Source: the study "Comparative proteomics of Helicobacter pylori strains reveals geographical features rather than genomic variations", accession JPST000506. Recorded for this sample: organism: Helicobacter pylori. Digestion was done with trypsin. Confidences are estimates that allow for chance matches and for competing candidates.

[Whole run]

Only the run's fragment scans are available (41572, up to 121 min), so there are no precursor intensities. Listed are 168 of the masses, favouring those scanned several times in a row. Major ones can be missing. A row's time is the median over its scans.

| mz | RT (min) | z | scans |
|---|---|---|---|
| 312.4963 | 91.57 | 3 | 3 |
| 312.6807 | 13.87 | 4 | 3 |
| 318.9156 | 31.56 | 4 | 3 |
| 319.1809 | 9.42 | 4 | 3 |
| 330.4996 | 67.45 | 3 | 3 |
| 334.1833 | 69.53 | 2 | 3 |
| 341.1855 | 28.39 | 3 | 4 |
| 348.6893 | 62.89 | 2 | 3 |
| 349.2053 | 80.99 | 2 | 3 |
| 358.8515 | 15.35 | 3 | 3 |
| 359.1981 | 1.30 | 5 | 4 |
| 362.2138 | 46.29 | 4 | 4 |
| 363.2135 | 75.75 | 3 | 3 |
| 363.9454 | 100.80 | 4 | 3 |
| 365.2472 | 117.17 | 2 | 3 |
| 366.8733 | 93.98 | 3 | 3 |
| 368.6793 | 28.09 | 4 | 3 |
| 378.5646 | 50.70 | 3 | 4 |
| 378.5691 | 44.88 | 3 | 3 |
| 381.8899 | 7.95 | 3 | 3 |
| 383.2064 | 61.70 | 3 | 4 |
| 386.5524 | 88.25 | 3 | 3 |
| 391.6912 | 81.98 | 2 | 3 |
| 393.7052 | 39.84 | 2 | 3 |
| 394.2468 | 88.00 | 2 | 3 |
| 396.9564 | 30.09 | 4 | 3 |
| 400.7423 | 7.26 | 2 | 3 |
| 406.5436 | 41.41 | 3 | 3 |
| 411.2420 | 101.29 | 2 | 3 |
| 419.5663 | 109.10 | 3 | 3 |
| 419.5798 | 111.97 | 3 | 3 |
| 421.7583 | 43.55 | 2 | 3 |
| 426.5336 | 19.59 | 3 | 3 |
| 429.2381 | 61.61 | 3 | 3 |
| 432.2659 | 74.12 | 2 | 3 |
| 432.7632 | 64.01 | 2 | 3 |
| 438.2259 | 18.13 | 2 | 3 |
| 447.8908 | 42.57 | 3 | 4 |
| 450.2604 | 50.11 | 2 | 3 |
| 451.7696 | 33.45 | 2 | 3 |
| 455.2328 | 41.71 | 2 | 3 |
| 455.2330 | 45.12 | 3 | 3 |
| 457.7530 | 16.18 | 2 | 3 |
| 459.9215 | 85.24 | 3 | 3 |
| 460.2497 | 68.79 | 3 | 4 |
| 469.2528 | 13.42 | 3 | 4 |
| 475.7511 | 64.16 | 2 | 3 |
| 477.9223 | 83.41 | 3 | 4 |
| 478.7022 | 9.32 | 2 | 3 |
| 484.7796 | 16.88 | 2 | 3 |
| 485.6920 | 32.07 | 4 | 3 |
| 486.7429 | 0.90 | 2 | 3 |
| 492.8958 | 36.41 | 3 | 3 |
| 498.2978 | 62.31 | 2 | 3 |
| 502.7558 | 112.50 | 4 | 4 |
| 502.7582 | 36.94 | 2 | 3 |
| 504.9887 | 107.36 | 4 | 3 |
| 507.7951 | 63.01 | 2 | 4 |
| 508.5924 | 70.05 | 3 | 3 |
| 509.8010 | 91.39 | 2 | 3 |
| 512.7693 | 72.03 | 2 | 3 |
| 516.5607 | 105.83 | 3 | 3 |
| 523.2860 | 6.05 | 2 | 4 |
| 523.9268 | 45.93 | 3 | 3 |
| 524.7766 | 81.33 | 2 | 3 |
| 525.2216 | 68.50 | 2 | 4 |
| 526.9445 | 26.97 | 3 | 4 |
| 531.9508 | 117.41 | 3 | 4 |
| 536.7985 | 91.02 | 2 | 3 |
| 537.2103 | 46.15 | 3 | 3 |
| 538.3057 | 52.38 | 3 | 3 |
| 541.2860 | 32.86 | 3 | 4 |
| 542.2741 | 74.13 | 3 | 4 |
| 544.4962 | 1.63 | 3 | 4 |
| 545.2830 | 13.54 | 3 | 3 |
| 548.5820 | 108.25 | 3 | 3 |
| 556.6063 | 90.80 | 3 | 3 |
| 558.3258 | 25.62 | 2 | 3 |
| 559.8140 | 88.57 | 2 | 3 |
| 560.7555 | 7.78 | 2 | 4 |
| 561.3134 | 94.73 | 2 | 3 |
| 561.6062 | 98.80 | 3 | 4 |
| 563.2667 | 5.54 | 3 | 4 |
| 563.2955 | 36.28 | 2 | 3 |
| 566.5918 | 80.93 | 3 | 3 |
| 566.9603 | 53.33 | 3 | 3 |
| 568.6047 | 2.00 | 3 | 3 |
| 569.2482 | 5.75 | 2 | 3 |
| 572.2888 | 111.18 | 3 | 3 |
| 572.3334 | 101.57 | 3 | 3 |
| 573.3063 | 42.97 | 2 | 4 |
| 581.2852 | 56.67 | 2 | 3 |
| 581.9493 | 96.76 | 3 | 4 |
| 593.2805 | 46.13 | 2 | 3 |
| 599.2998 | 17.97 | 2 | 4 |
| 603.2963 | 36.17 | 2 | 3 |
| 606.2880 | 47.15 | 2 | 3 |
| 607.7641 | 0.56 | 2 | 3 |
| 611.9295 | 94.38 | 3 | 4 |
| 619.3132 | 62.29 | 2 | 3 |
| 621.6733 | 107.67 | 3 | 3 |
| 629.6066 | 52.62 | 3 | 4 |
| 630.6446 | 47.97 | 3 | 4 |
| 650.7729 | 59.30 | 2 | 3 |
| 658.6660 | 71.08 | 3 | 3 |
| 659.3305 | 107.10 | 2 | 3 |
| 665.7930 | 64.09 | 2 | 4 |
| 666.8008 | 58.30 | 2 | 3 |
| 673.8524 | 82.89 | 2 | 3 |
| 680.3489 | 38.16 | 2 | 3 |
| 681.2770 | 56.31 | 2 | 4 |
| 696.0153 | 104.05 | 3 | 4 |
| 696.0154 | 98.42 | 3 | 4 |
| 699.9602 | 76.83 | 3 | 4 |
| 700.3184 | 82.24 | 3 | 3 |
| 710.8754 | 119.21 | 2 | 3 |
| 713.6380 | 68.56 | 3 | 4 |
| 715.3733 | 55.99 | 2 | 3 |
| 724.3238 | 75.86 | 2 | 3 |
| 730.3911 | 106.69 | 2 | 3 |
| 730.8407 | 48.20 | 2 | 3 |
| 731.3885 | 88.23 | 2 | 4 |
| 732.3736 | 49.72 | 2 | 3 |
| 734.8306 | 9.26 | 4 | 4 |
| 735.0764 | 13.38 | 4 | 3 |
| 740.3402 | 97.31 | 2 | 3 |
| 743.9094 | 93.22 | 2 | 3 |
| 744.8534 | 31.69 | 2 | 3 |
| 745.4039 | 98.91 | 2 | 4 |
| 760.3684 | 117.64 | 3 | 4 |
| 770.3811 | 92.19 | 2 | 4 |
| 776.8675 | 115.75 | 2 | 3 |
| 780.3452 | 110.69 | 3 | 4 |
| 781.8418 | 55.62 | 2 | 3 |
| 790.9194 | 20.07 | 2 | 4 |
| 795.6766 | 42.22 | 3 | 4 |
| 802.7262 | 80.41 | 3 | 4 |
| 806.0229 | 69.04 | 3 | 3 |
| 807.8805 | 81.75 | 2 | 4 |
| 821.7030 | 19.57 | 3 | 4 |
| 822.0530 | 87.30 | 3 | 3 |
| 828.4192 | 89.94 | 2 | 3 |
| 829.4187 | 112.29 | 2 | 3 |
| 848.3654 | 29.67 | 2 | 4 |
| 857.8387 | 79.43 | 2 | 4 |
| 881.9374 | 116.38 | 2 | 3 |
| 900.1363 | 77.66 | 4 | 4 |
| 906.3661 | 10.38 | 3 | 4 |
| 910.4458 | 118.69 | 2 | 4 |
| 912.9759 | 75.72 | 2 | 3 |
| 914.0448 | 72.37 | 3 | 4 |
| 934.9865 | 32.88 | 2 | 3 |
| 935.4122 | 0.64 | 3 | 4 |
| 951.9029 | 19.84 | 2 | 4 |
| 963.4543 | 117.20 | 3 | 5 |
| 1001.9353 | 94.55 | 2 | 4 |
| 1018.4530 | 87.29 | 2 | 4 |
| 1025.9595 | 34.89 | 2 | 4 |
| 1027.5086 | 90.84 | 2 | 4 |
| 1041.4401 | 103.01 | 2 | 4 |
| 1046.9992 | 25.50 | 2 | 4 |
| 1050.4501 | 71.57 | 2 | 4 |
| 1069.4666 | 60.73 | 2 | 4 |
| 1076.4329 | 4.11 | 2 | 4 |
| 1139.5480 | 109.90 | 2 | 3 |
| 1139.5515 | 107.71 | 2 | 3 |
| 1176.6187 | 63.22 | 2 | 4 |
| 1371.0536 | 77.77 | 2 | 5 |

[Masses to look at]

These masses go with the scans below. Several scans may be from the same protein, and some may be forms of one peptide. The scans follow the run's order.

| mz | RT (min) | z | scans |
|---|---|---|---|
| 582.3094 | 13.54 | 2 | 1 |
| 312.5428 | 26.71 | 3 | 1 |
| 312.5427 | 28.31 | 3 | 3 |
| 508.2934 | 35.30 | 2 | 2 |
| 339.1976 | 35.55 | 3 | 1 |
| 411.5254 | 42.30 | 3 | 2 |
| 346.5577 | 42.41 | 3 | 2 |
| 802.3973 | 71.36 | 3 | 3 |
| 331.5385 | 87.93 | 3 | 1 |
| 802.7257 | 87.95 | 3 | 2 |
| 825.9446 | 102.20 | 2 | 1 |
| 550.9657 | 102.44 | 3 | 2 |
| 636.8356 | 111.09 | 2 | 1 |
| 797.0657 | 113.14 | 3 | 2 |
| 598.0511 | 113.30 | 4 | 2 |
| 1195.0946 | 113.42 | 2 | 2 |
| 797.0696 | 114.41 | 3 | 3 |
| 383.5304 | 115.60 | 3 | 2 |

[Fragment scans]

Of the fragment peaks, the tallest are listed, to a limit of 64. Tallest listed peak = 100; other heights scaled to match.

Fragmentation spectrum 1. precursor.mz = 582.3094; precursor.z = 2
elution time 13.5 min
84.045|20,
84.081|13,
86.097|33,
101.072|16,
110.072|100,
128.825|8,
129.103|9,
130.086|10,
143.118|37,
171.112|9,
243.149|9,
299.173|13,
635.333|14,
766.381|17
Fragment assignments: 635.33 is y6, 766.38 is y7, 171.11 is b2, 299.17 is b3, 129.10 is y1-H2O, 130.09 is y1-NH3, 143.12 is a2, 84.05 is Q-NH3 immonium, 84.08 is K-NH3 immonium, 86.10 is L/I immonium, 101.07 is Q immonium
Call: GIQVMTSTQAK
Estimated probability: 90%
Other contenders: none
Protein: Lipoprotein (EGM89_02120, A0AB74KNG1)

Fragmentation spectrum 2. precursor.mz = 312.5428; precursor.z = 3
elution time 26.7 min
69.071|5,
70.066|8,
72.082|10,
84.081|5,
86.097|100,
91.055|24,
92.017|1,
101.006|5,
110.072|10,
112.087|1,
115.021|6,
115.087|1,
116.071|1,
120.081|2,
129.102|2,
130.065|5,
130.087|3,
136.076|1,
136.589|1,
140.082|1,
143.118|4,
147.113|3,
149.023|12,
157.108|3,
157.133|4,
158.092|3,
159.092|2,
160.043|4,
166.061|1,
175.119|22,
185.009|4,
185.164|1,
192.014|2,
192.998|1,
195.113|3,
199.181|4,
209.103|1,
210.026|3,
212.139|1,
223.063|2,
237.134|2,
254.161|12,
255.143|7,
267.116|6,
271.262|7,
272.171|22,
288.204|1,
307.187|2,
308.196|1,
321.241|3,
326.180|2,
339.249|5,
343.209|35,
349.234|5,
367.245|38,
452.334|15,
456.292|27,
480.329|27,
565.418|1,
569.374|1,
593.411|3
Fragment assignments: 175.12 is y1, 272.17 is y2, 136.59 is y2(2+), 343.21 is y3, 456.29 is y4, 569.37 is y5, 254.16 is b2, 367.25 is b3, 480.33 is b4, 593.41 is b5, 157.11 is y1-H2O, 158.09 is y1-NH3, 255.14 is y2-NH3, 326.18 is y3-NH3, 237.13 is b2-NH3, 349.23 is b3-H2O, 288.20 is b5-H2O(2+), 339.25 is a3, 452.33 is a4, 565.42 is a5, 70.07 is P immonium, 86.10 is L/I immonium, 112.09 is R-NH3 immonium
Call: RPLLIAPR
Estimated probability: 99%
Other contenders: none
Protein: Flavin prenyltransferase UbiX (ubiX, O26011)

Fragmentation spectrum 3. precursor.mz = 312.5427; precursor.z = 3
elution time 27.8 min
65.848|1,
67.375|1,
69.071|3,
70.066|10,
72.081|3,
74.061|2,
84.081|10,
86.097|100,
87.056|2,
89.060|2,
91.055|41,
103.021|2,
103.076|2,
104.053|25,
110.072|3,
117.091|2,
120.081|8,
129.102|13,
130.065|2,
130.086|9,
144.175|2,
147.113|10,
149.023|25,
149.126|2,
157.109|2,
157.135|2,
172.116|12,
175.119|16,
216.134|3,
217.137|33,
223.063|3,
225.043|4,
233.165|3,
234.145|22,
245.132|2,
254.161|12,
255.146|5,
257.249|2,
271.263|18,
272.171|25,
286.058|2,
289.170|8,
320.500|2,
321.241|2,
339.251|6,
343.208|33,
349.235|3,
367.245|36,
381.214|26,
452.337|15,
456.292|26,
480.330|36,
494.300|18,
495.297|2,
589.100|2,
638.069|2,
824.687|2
The same precursor as scan 2. The peaks in common include that scan's b2, b3, b4, y1, y2, y3 and y4.
Fragment assignments: 175.12 is y1, 272.17 is y2, 343.21 is y3, 456.29 is y4, 254.16 is b2, 367.25 is b3, 480.33 is b4, 157.11 is y1-H2O, 255.15 is y2-NH3, 349.24 is b3-H2O, 339.25 is a3, 452.34 is a4, 70.07 is P immonium, 86.10 is L/I immonium
Call: RPLLIAPR
Estimated probability: 99%
Other contenders: none
Protein: Flavin prenyltransferase UbiX (ubiX, O26011)

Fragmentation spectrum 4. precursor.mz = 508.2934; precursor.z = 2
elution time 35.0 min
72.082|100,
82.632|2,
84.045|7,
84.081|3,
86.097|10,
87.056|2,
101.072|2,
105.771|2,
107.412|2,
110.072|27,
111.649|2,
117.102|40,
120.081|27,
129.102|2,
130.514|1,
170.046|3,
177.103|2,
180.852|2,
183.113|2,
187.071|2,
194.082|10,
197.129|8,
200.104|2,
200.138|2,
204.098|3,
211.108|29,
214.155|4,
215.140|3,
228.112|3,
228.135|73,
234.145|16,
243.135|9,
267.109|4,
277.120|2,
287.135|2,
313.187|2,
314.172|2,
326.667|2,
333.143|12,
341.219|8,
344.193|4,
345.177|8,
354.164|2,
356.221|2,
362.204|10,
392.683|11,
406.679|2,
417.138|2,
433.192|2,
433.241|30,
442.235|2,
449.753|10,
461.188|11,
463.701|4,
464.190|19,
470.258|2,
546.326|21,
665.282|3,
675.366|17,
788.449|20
Fragment assignments: 234.15 is y2, 362.20 is y3, 433.24 is y4, 546.33 is y5, 675.37 is y6, 788.45 is y7, 228.14 is b2, 341.22 is b3, 470.26 is b4, 129.10 is y1-H2O, 344.19 is y3-H2O, 345.18 is y3-NH3, 449.75 is y8-H2O(2+), 211.11 is b2-NH3, 200.14 is a2, 200.10 is int(AQ), 215.14 is int(LE-CO), 243.14 is int(LE), 287.14 is int(AQS), 313.19 is int(IAQ), 314.17 is int(EIA), 356.22 is int(LEI), 72.08 is V immonium, 84.05 is E-H2O immonium, 84.08 is K-NH3 immonium, 86.10 is L/I immonium, 101.07 is Q immonium
Call: VQLEIAQSK
Estimated probability: 99%
Other contenders: none
Protein: Lipoprotein (EGM89_02120, A0AB74KNG1)

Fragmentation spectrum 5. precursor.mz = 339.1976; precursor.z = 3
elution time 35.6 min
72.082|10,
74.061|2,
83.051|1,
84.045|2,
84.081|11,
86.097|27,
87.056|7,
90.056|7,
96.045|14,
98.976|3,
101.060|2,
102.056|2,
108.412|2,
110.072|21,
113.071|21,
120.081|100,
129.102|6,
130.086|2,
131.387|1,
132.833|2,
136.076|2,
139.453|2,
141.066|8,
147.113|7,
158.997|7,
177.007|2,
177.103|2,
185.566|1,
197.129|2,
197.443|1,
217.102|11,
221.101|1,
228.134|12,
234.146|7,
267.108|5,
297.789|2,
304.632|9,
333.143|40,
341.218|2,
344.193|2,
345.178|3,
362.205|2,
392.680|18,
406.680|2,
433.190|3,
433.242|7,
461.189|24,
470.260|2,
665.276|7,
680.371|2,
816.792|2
Same neutral mass as scan 4, at another charge. Recurring here: scan 4's b2, b3, b4, y2, y3 and y4.
Fragment assignments: 147.11 is y1, 74.06 is y1(2+), 234.15 is y2, 362.21 is y3, 433.24 is y4, 228.13 is b2, 341.22 is b3, 470.26 is b4, 129.10 is y1-H2O, 130.09 is y1-NH3, 344.19 is y3-H2O, 345.18 is y3-NH3, 72.08 is V immonium, 84.05 is E-H2O immonium, 84.08 is K-NH3 immonium, 86.10 is L/I immonium, 102.06 is E immonium
Call: VQLEIAQSK
Estimated probability: 99%
Other contenders: none
Protein: Lipoprotein (EGM89_02120, A0AB74KNG1)

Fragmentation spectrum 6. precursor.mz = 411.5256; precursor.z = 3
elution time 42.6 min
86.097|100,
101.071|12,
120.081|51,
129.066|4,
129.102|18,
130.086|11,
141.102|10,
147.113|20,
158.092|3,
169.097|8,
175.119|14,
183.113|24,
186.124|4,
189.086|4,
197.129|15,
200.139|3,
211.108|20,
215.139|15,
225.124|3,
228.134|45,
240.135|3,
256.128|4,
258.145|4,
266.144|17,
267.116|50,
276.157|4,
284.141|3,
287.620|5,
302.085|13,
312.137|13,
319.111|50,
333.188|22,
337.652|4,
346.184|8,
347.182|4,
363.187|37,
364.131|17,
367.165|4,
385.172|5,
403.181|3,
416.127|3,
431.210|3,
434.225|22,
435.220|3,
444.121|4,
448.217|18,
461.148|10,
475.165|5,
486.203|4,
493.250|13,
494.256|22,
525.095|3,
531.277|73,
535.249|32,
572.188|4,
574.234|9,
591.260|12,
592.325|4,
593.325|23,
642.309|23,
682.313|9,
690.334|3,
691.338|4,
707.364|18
Fragment assignments: none
Call: no reliable match

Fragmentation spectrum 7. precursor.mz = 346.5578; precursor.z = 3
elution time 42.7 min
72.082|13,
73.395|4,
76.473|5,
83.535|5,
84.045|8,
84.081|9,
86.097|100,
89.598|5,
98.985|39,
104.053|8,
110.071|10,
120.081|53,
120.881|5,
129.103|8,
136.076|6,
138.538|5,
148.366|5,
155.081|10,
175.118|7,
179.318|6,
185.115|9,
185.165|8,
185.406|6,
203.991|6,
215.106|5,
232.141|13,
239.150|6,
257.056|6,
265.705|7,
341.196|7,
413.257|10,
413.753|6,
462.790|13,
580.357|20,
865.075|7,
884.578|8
Fragment assignments: 175.12 is y1, 232.14 is y2, 413.26 is y7(2+), 462.79 is y8(2+), 580.36 is b5, 185.17 is a2, 72.08 is V immonium, 86.10 is L/I immonium
Call: LVRPNIIGR
Estimated probability: 99%
Other contenders: none
Protein: Outer membrane protein (F7218_01440, A0A7K1NYR6)

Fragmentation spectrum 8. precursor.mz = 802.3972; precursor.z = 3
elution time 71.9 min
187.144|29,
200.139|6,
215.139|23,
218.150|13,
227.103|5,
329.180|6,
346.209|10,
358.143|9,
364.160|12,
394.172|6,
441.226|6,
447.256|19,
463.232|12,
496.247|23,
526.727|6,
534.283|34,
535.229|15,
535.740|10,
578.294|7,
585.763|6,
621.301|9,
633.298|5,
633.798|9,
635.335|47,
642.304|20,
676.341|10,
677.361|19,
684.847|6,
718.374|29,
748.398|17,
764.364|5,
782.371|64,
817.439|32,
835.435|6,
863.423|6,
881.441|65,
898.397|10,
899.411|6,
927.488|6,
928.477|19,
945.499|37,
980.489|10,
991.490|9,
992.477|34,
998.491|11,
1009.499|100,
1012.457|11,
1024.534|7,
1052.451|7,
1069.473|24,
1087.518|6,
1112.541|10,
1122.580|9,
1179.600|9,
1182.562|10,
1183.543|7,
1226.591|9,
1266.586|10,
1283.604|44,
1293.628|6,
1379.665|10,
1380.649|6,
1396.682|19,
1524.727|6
Fragment assignments: 218.15 is y2, 346.21 is y3, 447.26 is y4, 534.28 is y5, 635.34 is y6, 782.37 is y7, 881.44 is y8, 1009.50 is y9, 1122.58 is y10, 1179.60 is y11, 215.14 is b2, 578.29 is b5, 677.36 is b6, 748.40 is b7, 835.44 is b8, 998.49 is b9, 1112.54 is b10, 1226.59 is b11, 1283.60 is b12, 642.30 is b12(2+), 1396.68 is b13, 1524.73 is b14, 200.14 is y2-H2O, 329.18 is y3-NH3, 718.37 is y7-CH4SO, 764.36 is y7-H2O, 817.44 is y8-CH4SO, 863.42 is y8-H2O, 945.50 is y9-CH4SO, 991.49 is y9-H2O, 992.48 is y9-NH3, 496.25 is y9-H2O(2+), 1087.52 is y20-NH3(2+), 980.49 is b9-H2O, 1266.59 is b12-NH3, 633.30 is b12-H2O(2+), 633.80 is b12-NH3(2+), 1379.67 is b13-NH3, 187.14 is a2, 227.10 is int(PE), 364.16 is int(PEH), 463.23 is int(PEHV), 621.30 is int(PEHVAS)
Call: ITPEHVASYNNGIQVM[Oxidation]TSTQAK
Estimated probability: 99%
Other contenders: none
Protein: Lipoprotein (EGM89_02120, A0AB74KNG1)

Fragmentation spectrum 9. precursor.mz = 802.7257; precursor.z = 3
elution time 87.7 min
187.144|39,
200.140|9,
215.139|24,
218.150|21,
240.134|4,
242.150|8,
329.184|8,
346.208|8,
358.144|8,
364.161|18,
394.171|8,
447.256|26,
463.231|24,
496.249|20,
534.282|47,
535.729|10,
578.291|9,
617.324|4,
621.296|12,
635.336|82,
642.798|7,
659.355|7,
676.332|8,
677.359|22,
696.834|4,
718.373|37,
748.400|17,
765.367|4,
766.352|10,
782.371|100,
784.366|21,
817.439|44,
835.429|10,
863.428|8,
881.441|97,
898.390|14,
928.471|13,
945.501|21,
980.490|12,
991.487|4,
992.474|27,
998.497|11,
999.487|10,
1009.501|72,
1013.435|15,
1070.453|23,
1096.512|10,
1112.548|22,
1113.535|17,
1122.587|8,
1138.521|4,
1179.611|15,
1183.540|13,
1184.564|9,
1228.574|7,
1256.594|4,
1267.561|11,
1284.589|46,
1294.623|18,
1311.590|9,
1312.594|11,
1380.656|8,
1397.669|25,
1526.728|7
Relative to scan 8, this peptide measures about 0.99 Da heavier. The peaks in common include that scan's y4, y5, y6, y7, y8, y9, y10 and y11. Moved by the same mass, divided by the ion's charge: scan 8's b12 to 1284.59, b12(2+) to 642.80, b13 to 1397.67.
Fragment assignments: 218.15 is y2, 346.21 is y3, 447.26 is y4, 534.28 is y5, 635.34 is y6, 782.37 is y7, 881.44 is y8, 1009.50 is y9, 1122.59 is y10, 1179.61 is y11, 1294.62 is y12, 1096.51 is y20(2+), 215.14 is b2, 578.29 is b5, 677.36 is b6, 748.40 is b7, 835.43 is b8, 998.50 is b9, 1112.55 is b10, 1284.59 is b12, 642.80 is b12(2+), 1397.67 is b13, 200.14 is y2-H2O, 329.18 is y3-NH3, 617.32 is y6-H2O, 718.37 is y7-CH4SO, 817.44 is y8-CH4SO, 863.43 is y8-H2O, 945.50 is y9-CH4SO, 991.49 is y9-H2O, 992.47 is y9-NH3, 496.25 is y9-H2O(2+), 1138.52 is y21-NH3(2+), 659.36 is b6-H2O, 980.49 is b9-H2O, 1267.56 is b12-NH3, 1380.66 is b13-NH3, 187.14 is a2, 1256.59 is a12, 242.15 is int(IQ), 364.16 is int(PEH), 463.23 is int(PEHV), 621.30 is int(PEHVAS)
Call: ITPEHVASYNN[Deamidated]GIQVM[Oxidation]TSTQAK
Estimated probability: 90%
Other contenders: ITPEHVASYN[Deamidated]NGIQVM[Oxidation]TSTQAK (prob. 10%)
The doubt is over which residue is modified.
Protein: Lipoprotein (EGM89_02120, A0AB74KNG1)

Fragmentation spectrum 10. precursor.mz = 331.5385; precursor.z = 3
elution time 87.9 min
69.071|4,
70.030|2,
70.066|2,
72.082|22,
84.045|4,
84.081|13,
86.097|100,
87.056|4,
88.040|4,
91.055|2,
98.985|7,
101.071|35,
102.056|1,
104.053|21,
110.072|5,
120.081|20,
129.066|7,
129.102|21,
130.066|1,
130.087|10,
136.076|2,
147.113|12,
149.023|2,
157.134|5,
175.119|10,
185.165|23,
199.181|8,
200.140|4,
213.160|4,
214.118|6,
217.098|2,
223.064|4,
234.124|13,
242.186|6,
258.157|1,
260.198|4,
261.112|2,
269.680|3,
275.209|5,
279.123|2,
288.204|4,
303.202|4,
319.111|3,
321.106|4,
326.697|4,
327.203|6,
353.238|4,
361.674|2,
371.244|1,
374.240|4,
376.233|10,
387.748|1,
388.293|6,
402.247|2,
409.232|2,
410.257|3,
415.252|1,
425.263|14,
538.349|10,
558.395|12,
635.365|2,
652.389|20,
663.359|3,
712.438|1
Fragment assignments: 175.12 is y1, 288.20 is y2, 425.26 is y3, 538.35 is y4, 269.68 is y4(2+), 652.39 is y5, 326.70 is y5(2+), 376.23 is y6(2+), 129.07 is b2, 635.37 is y5-NH3, 101.07 is a2, 185.17 is int(LV-CO), 213.16 is int(LV), 214.12 is int(VN), 327.20 is int(LVN), 72.08 is V immonium, 86.10 is L/I immonium, 87.06 is N immonium, 110.07 is H immonium
Call: GALVNIHLR
Estimated probability: 99%
Other contenders: none
Protein: Replication restart protein PriA (priA, A0A4Y4XJY7)

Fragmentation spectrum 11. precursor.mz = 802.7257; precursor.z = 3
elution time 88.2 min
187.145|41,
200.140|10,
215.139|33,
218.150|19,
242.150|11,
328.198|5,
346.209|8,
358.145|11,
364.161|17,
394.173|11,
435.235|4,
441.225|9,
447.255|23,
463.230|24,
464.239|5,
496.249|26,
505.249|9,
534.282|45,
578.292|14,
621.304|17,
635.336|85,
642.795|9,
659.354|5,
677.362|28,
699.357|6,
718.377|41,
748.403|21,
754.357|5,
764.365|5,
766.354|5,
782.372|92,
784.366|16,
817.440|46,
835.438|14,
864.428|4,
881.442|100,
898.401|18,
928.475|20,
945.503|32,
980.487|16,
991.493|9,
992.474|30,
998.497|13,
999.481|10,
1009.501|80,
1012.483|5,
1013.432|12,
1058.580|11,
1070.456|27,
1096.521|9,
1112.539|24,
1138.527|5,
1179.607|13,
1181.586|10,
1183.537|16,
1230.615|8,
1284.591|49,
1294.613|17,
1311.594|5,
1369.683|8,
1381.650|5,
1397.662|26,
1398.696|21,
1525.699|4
The same precursor as scan 9. The peaks in common include scan 9's y4, y5, y6, y7, y8, y9, y11 and y20(2+).
Fragment assignments: 218.15 is y2, 346.21 is y3, 447.26 is y4, 534.28 is y5, 635.34 is y6, 782.37 is y7, 881.44 is y8, 441.23 is y8(2+), 1009.50 is y9, 505.25 is y9(2+), 1179.61 is y11, 1096.52 is y20(2+), 215.14 is b2, 578.29 is b5, 677.36 is b6, 748.40 is b7, 835.44 is b8, 998.50 is b9, 1112.54 is b10, 1284.59 is b12, 642.80 is b12(2+), 1397.66 is b13, 200.14 is y2-H2O, 328.20 is y3-H2O, 718.38 is y7-CH4SO, 764.37 is y7-H2O, 817.44 is y8-CH4SO, 945.50 is y9-CH4SO, 991.49 is y9-H2O, 992.47 is y9-NH3, 496.25 is y9-H2O(2+), 1058.58 is y10-CH4SO, 1138.53 is y21-NH3(2+), 659.35 is b6-H2O, 980.49 is b9-H2O, 754.36 is b14-H2O(2+), 187.15 is a2, 1369.68 is a13, 242.15 is int(IQ), 364.16 is int(PEH), 463.23 is int(PEHV), 621.30 is int(PEHVAS)
Call: ITPEHVASYNN[Deamidated]GIQVM[Oxidation]TSTQAK
Estimated probability: 98%
Other contenders: none
Protein: Lipoprotein (EGM89_02120, A0AB74KNG1)

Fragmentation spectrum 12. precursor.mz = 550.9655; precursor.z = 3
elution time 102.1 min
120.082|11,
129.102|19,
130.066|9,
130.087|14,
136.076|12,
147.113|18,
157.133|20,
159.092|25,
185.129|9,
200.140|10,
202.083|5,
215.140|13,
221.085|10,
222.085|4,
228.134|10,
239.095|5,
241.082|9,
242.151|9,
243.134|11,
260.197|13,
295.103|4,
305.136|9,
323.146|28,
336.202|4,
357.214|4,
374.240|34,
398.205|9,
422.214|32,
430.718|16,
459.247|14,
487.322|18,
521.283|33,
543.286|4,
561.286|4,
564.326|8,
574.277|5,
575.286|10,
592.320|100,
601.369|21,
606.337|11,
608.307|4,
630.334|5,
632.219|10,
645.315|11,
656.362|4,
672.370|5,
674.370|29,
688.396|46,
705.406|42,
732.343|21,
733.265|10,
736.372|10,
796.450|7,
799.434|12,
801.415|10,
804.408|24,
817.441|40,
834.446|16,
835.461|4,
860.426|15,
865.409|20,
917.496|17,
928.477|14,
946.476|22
Fragment assignments: 147.11 is y1, 260.20 is y2, 374.24 is y3, 487.32 is y4, 601.37 is y5, 688.40 is y6, 817.44 is y7, 946.48 is y8, 323.15 is b3, 422.21 is b4, 521.28 is b5, 592.32 is b6, 705.41 is b7, 834.45 is b8, 129.10 is y1-H2O, 130.09 is y1-NH3, 357.21 is y3-NH3, 799.43 is y7-H2O, 928.48 is y8-H2O, 606.34 is y11-H2O(2+), 656.36 is y12-NH3(2+), 305.14 is b3-H2O, 574.28 is b11-NH3(2+), 564.33 is a6, 157.13 is int(AL-CO), 185.13 is int(AL), 200.14 is int(NI-CO), 202.08 is int(SN), 215.14 is int(LE-CO), 228.13 is int(NI), 243.13 is int(LE), 336.20 is int(HVV)
Call: NAHVVALEESNINLK
Estimated probability: 99%
Other contenders: none
Protein: Flavin prenyltransferase UbiX (ubiX, O26011)

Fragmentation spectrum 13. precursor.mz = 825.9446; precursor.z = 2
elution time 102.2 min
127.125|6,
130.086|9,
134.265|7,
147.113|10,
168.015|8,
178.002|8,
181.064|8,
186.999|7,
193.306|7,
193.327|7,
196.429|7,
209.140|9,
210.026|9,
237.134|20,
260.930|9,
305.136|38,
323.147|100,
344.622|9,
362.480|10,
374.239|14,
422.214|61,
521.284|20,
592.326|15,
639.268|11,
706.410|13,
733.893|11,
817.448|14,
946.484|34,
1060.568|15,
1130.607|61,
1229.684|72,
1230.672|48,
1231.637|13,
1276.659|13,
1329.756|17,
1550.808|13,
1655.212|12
Same neutral mass as scan 12, at another charge and at about the same time. The peaks in common include that scan's b3, b4, b5, b6, y1, y3, y7 and y8.
Fragment assignments: 147.11 is y1, 374.24 is y3, 817.45 is y7, 946.48 is y8, 1130.61 is y10, 1229.68 is y11, 323.15 is b3, 422.21 is b4, 521.28 is b5, 592.33 is b6, 130.09 is y1-NH3, 305.14 is b3-H2O, 209.14 is int(HV-CO), 237.13 is int(HV)
Call: NAHVVALEESNINLK
Estimated probability: 99%
Other contenders: none
Protein: Flavin prenyltransferase UbiX (ubiX, O26011)

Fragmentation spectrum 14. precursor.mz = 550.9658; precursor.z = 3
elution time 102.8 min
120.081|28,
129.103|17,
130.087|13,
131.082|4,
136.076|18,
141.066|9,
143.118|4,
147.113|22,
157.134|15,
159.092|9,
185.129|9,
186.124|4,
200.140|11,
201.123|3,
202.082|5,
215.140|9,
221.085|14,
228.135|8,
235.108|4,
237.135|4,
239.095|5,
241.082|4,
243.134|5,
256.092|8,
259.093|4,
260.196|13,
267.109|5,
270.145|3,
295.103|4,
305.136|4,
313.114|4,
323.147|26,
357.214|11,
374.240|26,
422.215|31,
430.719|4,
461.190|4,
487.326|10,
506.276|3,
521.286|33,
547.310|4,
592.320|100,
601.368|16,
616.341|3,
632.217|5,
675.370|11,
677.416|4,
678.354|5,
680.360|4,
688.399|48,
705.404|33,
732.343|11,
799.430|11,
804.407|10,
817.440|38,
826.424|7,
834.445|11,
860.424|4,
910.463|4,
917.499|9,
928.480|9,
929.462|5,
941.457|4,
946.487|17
Same precursor as scan 12. Recurring here: that scan's y1, y2, y3, y4, y5, y6, y7 and y8.
Fragment assignments: 147.11 is y1, 260.20 is y2, 374.24 is y3, 487.33 is y4, 601.37 is y5, 688.40 is y6, 817.44 is y7, 946.49 is y8, 323.15 is b3, 422.22 is b4, 521.29 is b5, 592.32 is b6, 705.40 is b7, 834.45 is b8, 129.10 is y1-H2O, 130.09 is y1-NH3, 357.21 is y3-NH3, 799.43 is y7-H2O, 928.48 is y8-H2O, 929.46 is y8-NH3, 305.14 is b3-H2O, 157.13 is int(AL-CO), 185.13 is int(AL), 200.14 is int(NI-CO), 202.08 is int(SN), 215.14 is int(LE-CO), 228.14 is int(NI), 237.14 is int(HV), 241.08 is int(EE-H2O), 243.13 is int(LE), 259.09 is int(EE)
Call: NAHVVALEESNINLK
Estimated probability: 99%
Other contenders: none
Protein: Flavin prenyltransferase UbiX (ubiX, O26011)

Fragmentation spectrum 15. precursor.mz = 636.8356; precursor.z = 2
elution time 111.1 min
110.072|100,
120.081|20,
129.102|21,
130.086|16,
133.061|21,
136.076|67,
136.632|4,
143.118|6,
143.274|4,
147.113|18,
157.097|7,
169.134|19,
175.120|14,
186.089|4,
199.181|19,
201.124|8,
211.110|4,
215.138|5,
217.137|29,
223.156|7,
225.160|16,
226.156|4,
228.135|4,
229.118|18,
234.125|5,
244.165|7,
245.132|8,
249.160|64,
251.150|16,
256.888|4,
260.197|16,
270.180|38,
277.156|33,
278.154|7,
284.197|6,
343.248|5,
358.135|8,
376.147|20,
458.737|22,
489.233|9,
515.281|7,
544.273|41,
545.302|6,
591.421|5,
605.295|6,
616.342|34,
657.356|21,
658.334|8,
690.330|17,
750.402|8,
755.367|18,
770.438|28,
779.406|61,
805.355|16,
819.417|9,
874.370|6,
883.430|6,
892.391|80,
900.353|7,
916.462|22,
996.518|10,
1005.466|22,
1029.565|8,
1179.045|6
Fragment assignments: 147.11 is y1, 244.17 is y2, 755.37 is y7, 883.43 is y8, 996.52 is y9, 277.16 is b2, 129.10 is y1-H2O, 130.09 is y1-NH3, 226.16 is y2-H2O, 249.16 is a2, 186.09 is int(GGA), 136.08 is Y immonium
Call: IYIQYYGGAPK
Estimated probability: 99%
Other contenders: none
Protein: Outer membrane protein (F7218_01440, A0A7K1NYR6)

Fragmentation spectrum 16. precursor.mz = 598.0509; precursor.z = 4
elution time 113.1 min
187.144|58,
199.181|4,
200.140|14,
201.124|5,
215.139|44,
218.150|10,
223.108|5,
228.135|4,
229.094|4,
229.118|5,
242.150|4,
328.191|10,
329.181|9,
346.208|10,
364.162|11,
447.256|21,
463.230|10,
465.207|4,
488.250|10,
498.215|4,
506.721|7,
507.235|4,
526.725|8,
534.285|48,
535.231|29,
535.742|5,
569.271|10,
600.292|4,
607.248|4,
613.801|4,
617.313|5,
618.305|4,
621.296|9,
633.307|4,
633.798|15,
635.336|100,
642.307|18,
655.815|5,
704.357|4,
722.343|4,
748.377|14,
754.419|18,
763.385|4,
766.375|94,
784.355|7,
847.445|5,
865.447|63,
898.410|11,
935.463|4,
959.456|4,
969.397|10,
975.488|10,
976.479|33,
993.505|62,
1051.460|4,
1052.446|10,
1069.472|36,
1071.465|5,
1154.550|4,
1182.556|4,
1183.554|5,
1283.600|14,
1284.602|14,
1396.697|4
Relative to scan 8, this peptide measures about 16.00 Da lighter. The peaks in common include that scan's b12, b12(2+), b13, y2, y3, y4, y5 and y6. Moved by the same mass: that scan's y7 to 766.38, y8 to 865.45, y9 to 993.51.
Fragment assignments: 218.15 is y2, 346.21 is y3, 447.26 is y4, 534.29 is y5, 635.34 is y6, 766.38 is y7, 865.45 is y8, 993.51 is y9, 215.14 is b2, 613.80 is b11(2+), 1283.60 is b12, 642.31 is b12(2+), 1396.70 is b13, 200.14 is y2-H2O, 201.12 is y2-NH3, 329.18 is y3-NH3, 618.31 is y6-NH3, 748.38 is y7-H2O, 847.45 is y8-H2O, 975.49 is y9-H2O, 976.48 is y9-NH3, 488.25 is y9-H2O(2+), 633.31 is b12-H2O(2+), 633.80 is b12-NH3(2+), 187.14 is a2, 228.14 is int(QV), 229.09 is int(NN), 242.15 is int(IQ), 364.16 is int(PEH), 463.23 is int(PEHV), 465.21 is int(TPEH), 621.30 is int(PEHVAS), 1284.60 is b12 iso1
Call: ITPEHVASYNNGIQVMTSTQAK
Estimated probability: 99%
Other contenders: none
Protein: Lipoprotein (EGM89_02120, A0AB74KNG1)

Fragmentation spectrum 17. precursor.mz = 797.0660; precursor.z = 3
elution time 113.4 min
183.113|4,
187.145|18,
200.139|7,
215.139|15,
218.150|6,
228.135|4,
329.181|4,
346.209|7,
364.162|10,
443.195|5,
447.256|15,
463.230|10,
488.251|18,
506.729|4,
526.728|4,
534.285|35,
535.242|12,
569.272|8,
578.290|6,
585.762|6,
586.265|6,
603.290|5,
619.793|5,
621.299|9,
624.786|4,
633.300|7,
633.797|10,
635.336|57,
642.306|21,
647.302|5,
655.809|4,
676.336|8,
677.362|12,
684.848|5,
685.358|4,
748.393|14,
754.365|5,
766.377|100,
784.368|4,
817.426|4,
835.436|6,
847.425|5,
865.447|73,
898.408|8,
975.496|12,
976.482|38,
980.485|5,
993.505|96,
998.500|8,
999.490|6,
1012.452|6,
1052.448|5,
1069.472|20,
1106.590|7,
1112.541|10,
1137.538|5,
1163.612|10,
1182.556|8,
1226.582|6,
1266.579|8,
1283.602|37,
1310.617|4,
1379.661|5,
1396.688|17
The same neutral mass as scan 16, at another charge and at about the same time. Shared peaks include that scan's y2, y3, y4, y5, y6, y7, y8 and y9.
Fragment assignments: 218.15 is y2, 346.21 is y3, 447.26 is y4, 534.29 is y5, 635.34 is y6, 766.38 is y7, 865.45 is y8, 993.51 is y9, 1106.59 is y10, 1163.61 is y11, 215.14 is b2, 578.29 is b5, 677.36 is b6, 748.39 is b7, 835.44 is b8, 998.50 is b9, 1112.54 is b10, 1226.58 is b11, 1283.60 is b12, 642.31 is b12(2+), 1396.69 is b13, 200.14 is y2-H2O, 329.18 is y3-NH3, 975.50 is y9-H2O, 976.48 is y9-NH3, 488.25 is y9-H2O(2+), 817.43 is b8-H2O, 980.49 is b9-H2O, 1266.58 is b12-NH3, 633.30 is b12-H2O(2+), 633.80 is b12-NH3(2+), 1379.66 is b13-NH3, 754.37 is b14-NH3(2+), 187.15 is a2, 228.14 is int(QV), 364.16 is int(PEH), 463.23 is int(PEHV), 621.30 is int(PEHVAS)
Call: ITPEHVASYNNGIQVMTSTQAK
Estimated probability: 99%
Other contenders: none
Protein: Lipoprotein (EGM89_02120, A0AB74KNG1)

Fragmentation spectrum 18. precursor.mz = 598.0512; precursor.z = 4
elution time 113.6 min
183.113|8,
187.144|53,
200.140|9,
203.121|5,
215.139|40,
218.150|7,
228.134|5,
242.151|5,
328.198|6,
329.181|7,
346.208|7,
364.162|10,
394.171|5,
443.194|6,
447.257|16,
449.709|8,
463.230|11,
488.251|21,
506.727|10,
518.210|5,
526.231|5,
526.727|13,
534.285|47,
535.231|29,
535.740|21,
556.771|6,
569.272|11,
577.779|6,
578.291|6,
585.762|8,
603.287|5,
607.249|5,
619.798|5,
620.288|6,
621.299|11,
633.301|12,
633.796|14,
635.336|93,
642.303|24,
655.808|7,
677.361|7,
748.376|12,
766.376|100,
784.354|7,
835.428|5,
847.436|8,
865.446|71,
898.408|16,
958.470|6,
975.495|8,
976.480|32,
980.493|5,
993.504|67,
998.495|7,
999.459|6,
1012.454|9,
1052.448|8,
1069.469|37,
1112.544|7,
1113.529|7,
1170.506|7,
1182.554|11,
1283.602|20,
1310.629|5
The same neutral mass as scan 17, at another charge and at about the same time. Shared peaks include scan 17's y2, y3, y4, y5, y6, y7, y8 and y9.
Fragment assignments: 218.15 is y2, 346.21 is y3, 447.26 is y4, 534.29 is y5, 635.34 is y6, 766.38 is y7, 865.45 is y8, 993.50 is y9, 215.14 is b2, 578.29 is b5, 677.36 is b6, 835.43 is b8, 998.50 is b9, 1112.54 is b10, 556.77 is b10(2+), 1283.60 is b12, 642.30 is b12(2+), 200.14 is y2-H2O, 328.20 is y3-H2O, 329.18 is y3-NH3, 847.44 is y8-H2O, 975.50 is y9-H2O, 976.48 is y9-NH3, 488.25 is y9-H2O(2+), 980.49 is b9-H2O, 633.30 is b12-H2O(2+), 633.80 is b12-NH3(2+), 1113.53 is b21-NH3(2+), 187.14 is a2, 228.13 is int(QV), 242.15 is int(IQ), 364.16 is int(PEH), 463.23 is int(PEHV), 621.30 is int(PEHVAS)
Call: ITPEHVASYNNGIQVMTSTQAK
Estimated probability: 99%
Other contenders: none
Protein: Lipoprotein (EGM89_02120, A0AB74KNG1)

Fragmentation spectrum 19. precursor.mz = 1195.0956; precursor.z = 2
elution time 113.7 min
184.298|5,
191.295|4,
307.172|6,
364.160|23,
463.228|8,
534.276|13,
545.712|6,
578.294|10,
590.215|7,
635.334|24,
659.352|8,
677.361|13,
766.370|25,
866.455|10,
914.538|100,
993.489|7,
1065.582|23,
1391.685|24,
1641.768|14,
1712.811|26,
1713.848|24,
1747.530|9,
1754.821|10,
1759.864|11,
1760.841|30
Same neutral mass as scan 17, at another charge and at about the same time. Recurring here: that scan's b5, b6, y5, y6, y7 and y9.
Fragment assignments: 534.28 is y5, 635.33 is y6, 766.37 is y7, 993.49 is y9, 1391.69 is y13, 1641.77 is y15, 1712.81 is y16, 578.29 is b5, 677.36 is b6, 1754.82 is b16, 659.35 is b6-H2O, 364.16 is int(PEH), 463.23 is int(PEHV)
Call: ITPEHVASYNNGIQVMTSTQAK
Estimated probability: 90%
Other contenders: none
Protein: Lipoprotein (EGM89_02120, A0AB74KNG1)

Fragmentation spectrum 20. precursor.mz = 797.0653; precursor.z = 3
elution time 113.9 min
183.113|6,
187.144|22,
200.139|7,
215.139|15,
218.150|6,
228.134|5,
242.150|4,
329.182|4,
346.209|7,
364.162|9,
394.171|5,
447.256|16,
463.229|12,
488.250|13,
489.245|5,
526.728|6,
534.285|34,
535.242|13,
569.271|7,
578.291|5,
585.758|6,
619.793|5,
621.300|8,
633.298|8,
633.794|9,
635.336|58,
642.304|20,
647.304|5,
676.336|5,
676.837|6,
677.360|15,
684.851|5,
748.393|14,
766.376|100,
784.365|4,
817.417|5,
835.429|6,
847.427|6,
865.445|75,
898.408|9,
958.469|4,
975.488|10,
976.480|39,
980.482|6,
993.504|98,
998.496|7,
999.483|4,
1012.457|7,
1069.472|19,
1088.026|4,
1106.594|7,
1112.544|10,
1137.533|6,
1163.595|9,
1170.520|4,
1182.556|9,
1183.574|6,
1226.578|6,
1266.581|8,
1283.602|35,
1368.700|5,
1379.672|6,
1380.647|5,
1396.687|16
The same neutral mass as scan 16, at another charge. The peaks in common include that scan's y2, y3, y4, y5, y6, y7, y8 and y9.
Fragment assignments: 218.15 is y2, 346.21 is y3, 447.26 is y4, 534.29 is y5, 635.34 is y6, 766.38 is y7, 865.45 is y8, 993.50 is y9, 1106.59 is y10, 1088.03 is y20(2+), 215.14 is b2, 578.29 is b5, 677.36 is b6, 748.39 is b7, 835.43 is b8, 998.50 is b9, 1112.54 is b10, 1226.58 is b11, 1283.60 is b12, 642.30 is b12(2+), 1396.69 is b13, 200.14 is y2-H2O, 329.18 is y3-NH3, 847.43 is y8-H2O, 975.49 is y9-H2O, 976.48 is y9-NH3, 488.25 is y9-H2O(2+), 817.42 is b8-H2O, 980.48 is b9-H2O, 1266.58 is b12-NH3, 633.30 is b12-H2O(2+), 633.79 is b12-NH3(2+), 187.14 is a2, 228.13 is int(QV), 242.15 is int(IQ), 364.16 is int(PEH), 463.23 is int(PEHV), 621.30 is int(PEHVAS)
Call: ITPEHVASYNNGIQVMTSTQAK
Estimated probability: 99%
Other contenders: none
Protein: Lipoprotein (EGM89_02120, A0AB74KNG1)

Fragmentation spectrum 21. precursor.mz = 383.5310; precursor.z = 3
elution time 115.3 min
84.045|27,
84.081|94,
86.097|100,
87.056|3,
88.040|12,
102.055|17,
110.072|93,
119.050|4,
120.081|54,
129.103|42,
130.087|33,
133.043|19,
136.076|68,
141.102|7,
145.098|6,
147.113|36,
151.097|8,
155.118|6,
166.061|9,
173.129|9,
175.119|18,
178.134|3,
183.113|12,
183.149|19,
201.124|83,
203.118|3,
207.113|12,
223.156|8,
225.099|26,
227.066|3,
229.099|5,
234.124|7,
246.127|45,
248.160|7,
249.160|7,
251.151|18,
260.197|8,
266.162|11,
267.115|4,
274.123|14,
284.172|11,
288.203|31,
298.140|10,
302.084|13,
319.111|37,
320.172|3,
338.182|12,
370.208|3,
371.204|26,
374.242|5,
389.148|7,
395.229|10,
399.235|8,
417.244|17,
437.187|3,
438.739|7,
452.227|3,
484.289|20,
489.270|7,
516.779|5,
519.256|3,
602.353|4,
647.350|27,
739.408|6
Fragment assignments: 147.11 is y1, 284.17 is y2, 371.20 is y3, 484.29 is y4, 647.35 is y5, 389.15 is b3, 129.10 is y1-H2O, 130.09 is y1-NH3, 266.16 is y2-H2O, 452.23 is y7-NH3(2+), 88.04 is a1, 201.12 is a2, 225.10 is int(SH), 246.13 is int(LC[Carbamidomethyl]-CO), 274.12 is int(LC[Carbamidomethyl]), 320.17 is int(LSH-H2O), 338.18 is int(LSH), 437.19 is int(C[Carbamidomethyl]LY), 84.08 is K-NH3 immonium, 86.10 is L/I immonium, 110.07 is H immonium, 133.04 is C(cam) immonium, 136.08 is Y immonium
Call: DLC[Carbamidomethyl]LYLSHK
Estimated probability: 99%
Other contenders: none
Protein: Replication restart protein PriA (priA, A0A4Y4XJY7)

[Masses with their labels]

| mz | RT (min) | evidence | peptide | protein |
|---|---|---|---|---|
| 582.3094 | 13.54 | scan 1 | GIQVMTSTQAK | Lipoprotein (A0AB74KNG1) |
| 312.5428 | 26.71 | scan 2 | RPLLIAPR | ubiX |
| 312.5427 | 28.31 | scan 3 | RPLLIAPR | ubiX |
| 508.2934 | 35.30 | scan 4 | VQLEIAQSK | Lipoprotein (A0AB74KNG1) |
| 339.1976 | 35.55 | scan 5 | VQLEIAQSK | Lipoprotein (A0AB74KNG1) |
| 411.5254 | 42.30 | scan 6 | unknown | - |
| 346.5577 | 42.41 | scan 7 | LVRPNIIGR | Outer membrane protein (A0A7K1NYR6) |
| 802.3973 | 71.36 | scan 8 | ITPEHVASYNNGIQVM[Oxidation]TSTQAK | Lipoprotein (A0AB74KNG1) |
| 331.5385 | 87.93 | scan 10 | GALVNIHLR | priA |
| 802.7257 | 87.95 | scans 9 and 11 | ITPEHVASYNN[Deamidated]GIQVM[Oxidation]TSTQAK | Lipoprotein (A0AB74KNG1) |
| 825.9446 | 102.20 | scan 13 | NAHVVALEESNINLK | ubiX |
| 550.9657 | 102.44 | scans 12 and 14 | NAHVVALEESNINLK | ubiX |
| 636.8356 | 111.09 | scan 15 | IYIQYYGGAPK | Outer membrane protein (A0A7K1NYR6) |
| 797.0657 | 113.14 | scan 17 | ITPEHVASYNNGIQVMTSTQAK | Lipoprotein (A0AB74KNG1) |
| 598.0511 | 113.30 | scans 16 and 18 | ITPEHVASYNNGIQVMTSTQAK | Lipoprotein (A0AB74KNG1) |
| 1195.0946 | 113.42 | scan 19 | ITPEHVASYNNGIQVMTSTQAK | Lipoprotein (A0AB74KNG1) |
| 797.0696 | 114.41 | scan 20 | ITPEHVASYNNGIQVMTSTQAK | Lipoprotein (A0AB74KNG1) |
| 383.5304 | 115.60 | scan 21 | DLC[Carbamidomethyl]LYLSHK | priA |

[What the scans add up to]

- Scans 1, 4, 5, 8, 9, 11, 16, 17, 18, 19 and 20: 3 peptides of Lipoprotein (EGM89_02120, A0AB74KNG1). These scans cover residues 21-42 and 45-53 of its 237 residues.
- Scans 2, 3, 12, 13 and 14: 2 peptides of Flavin prenyltransferase UbiX (ubiX, O26011). These scans cover residues 36-50 and 116-123 of its 187 residues.
- Scans 7 and 15: 2 peptides of Outer membrane protein (F7218_01440, A0A7K1NYR6). These scans cover residues 115-123 and 125-135 of its 242 residues.
- Scans 10 and 21: 2 peptides of Replication restart protein PriA (priA, A0A4Y4XJY7). These scans cover residues 27-35 and 247-255 of its 619 residues.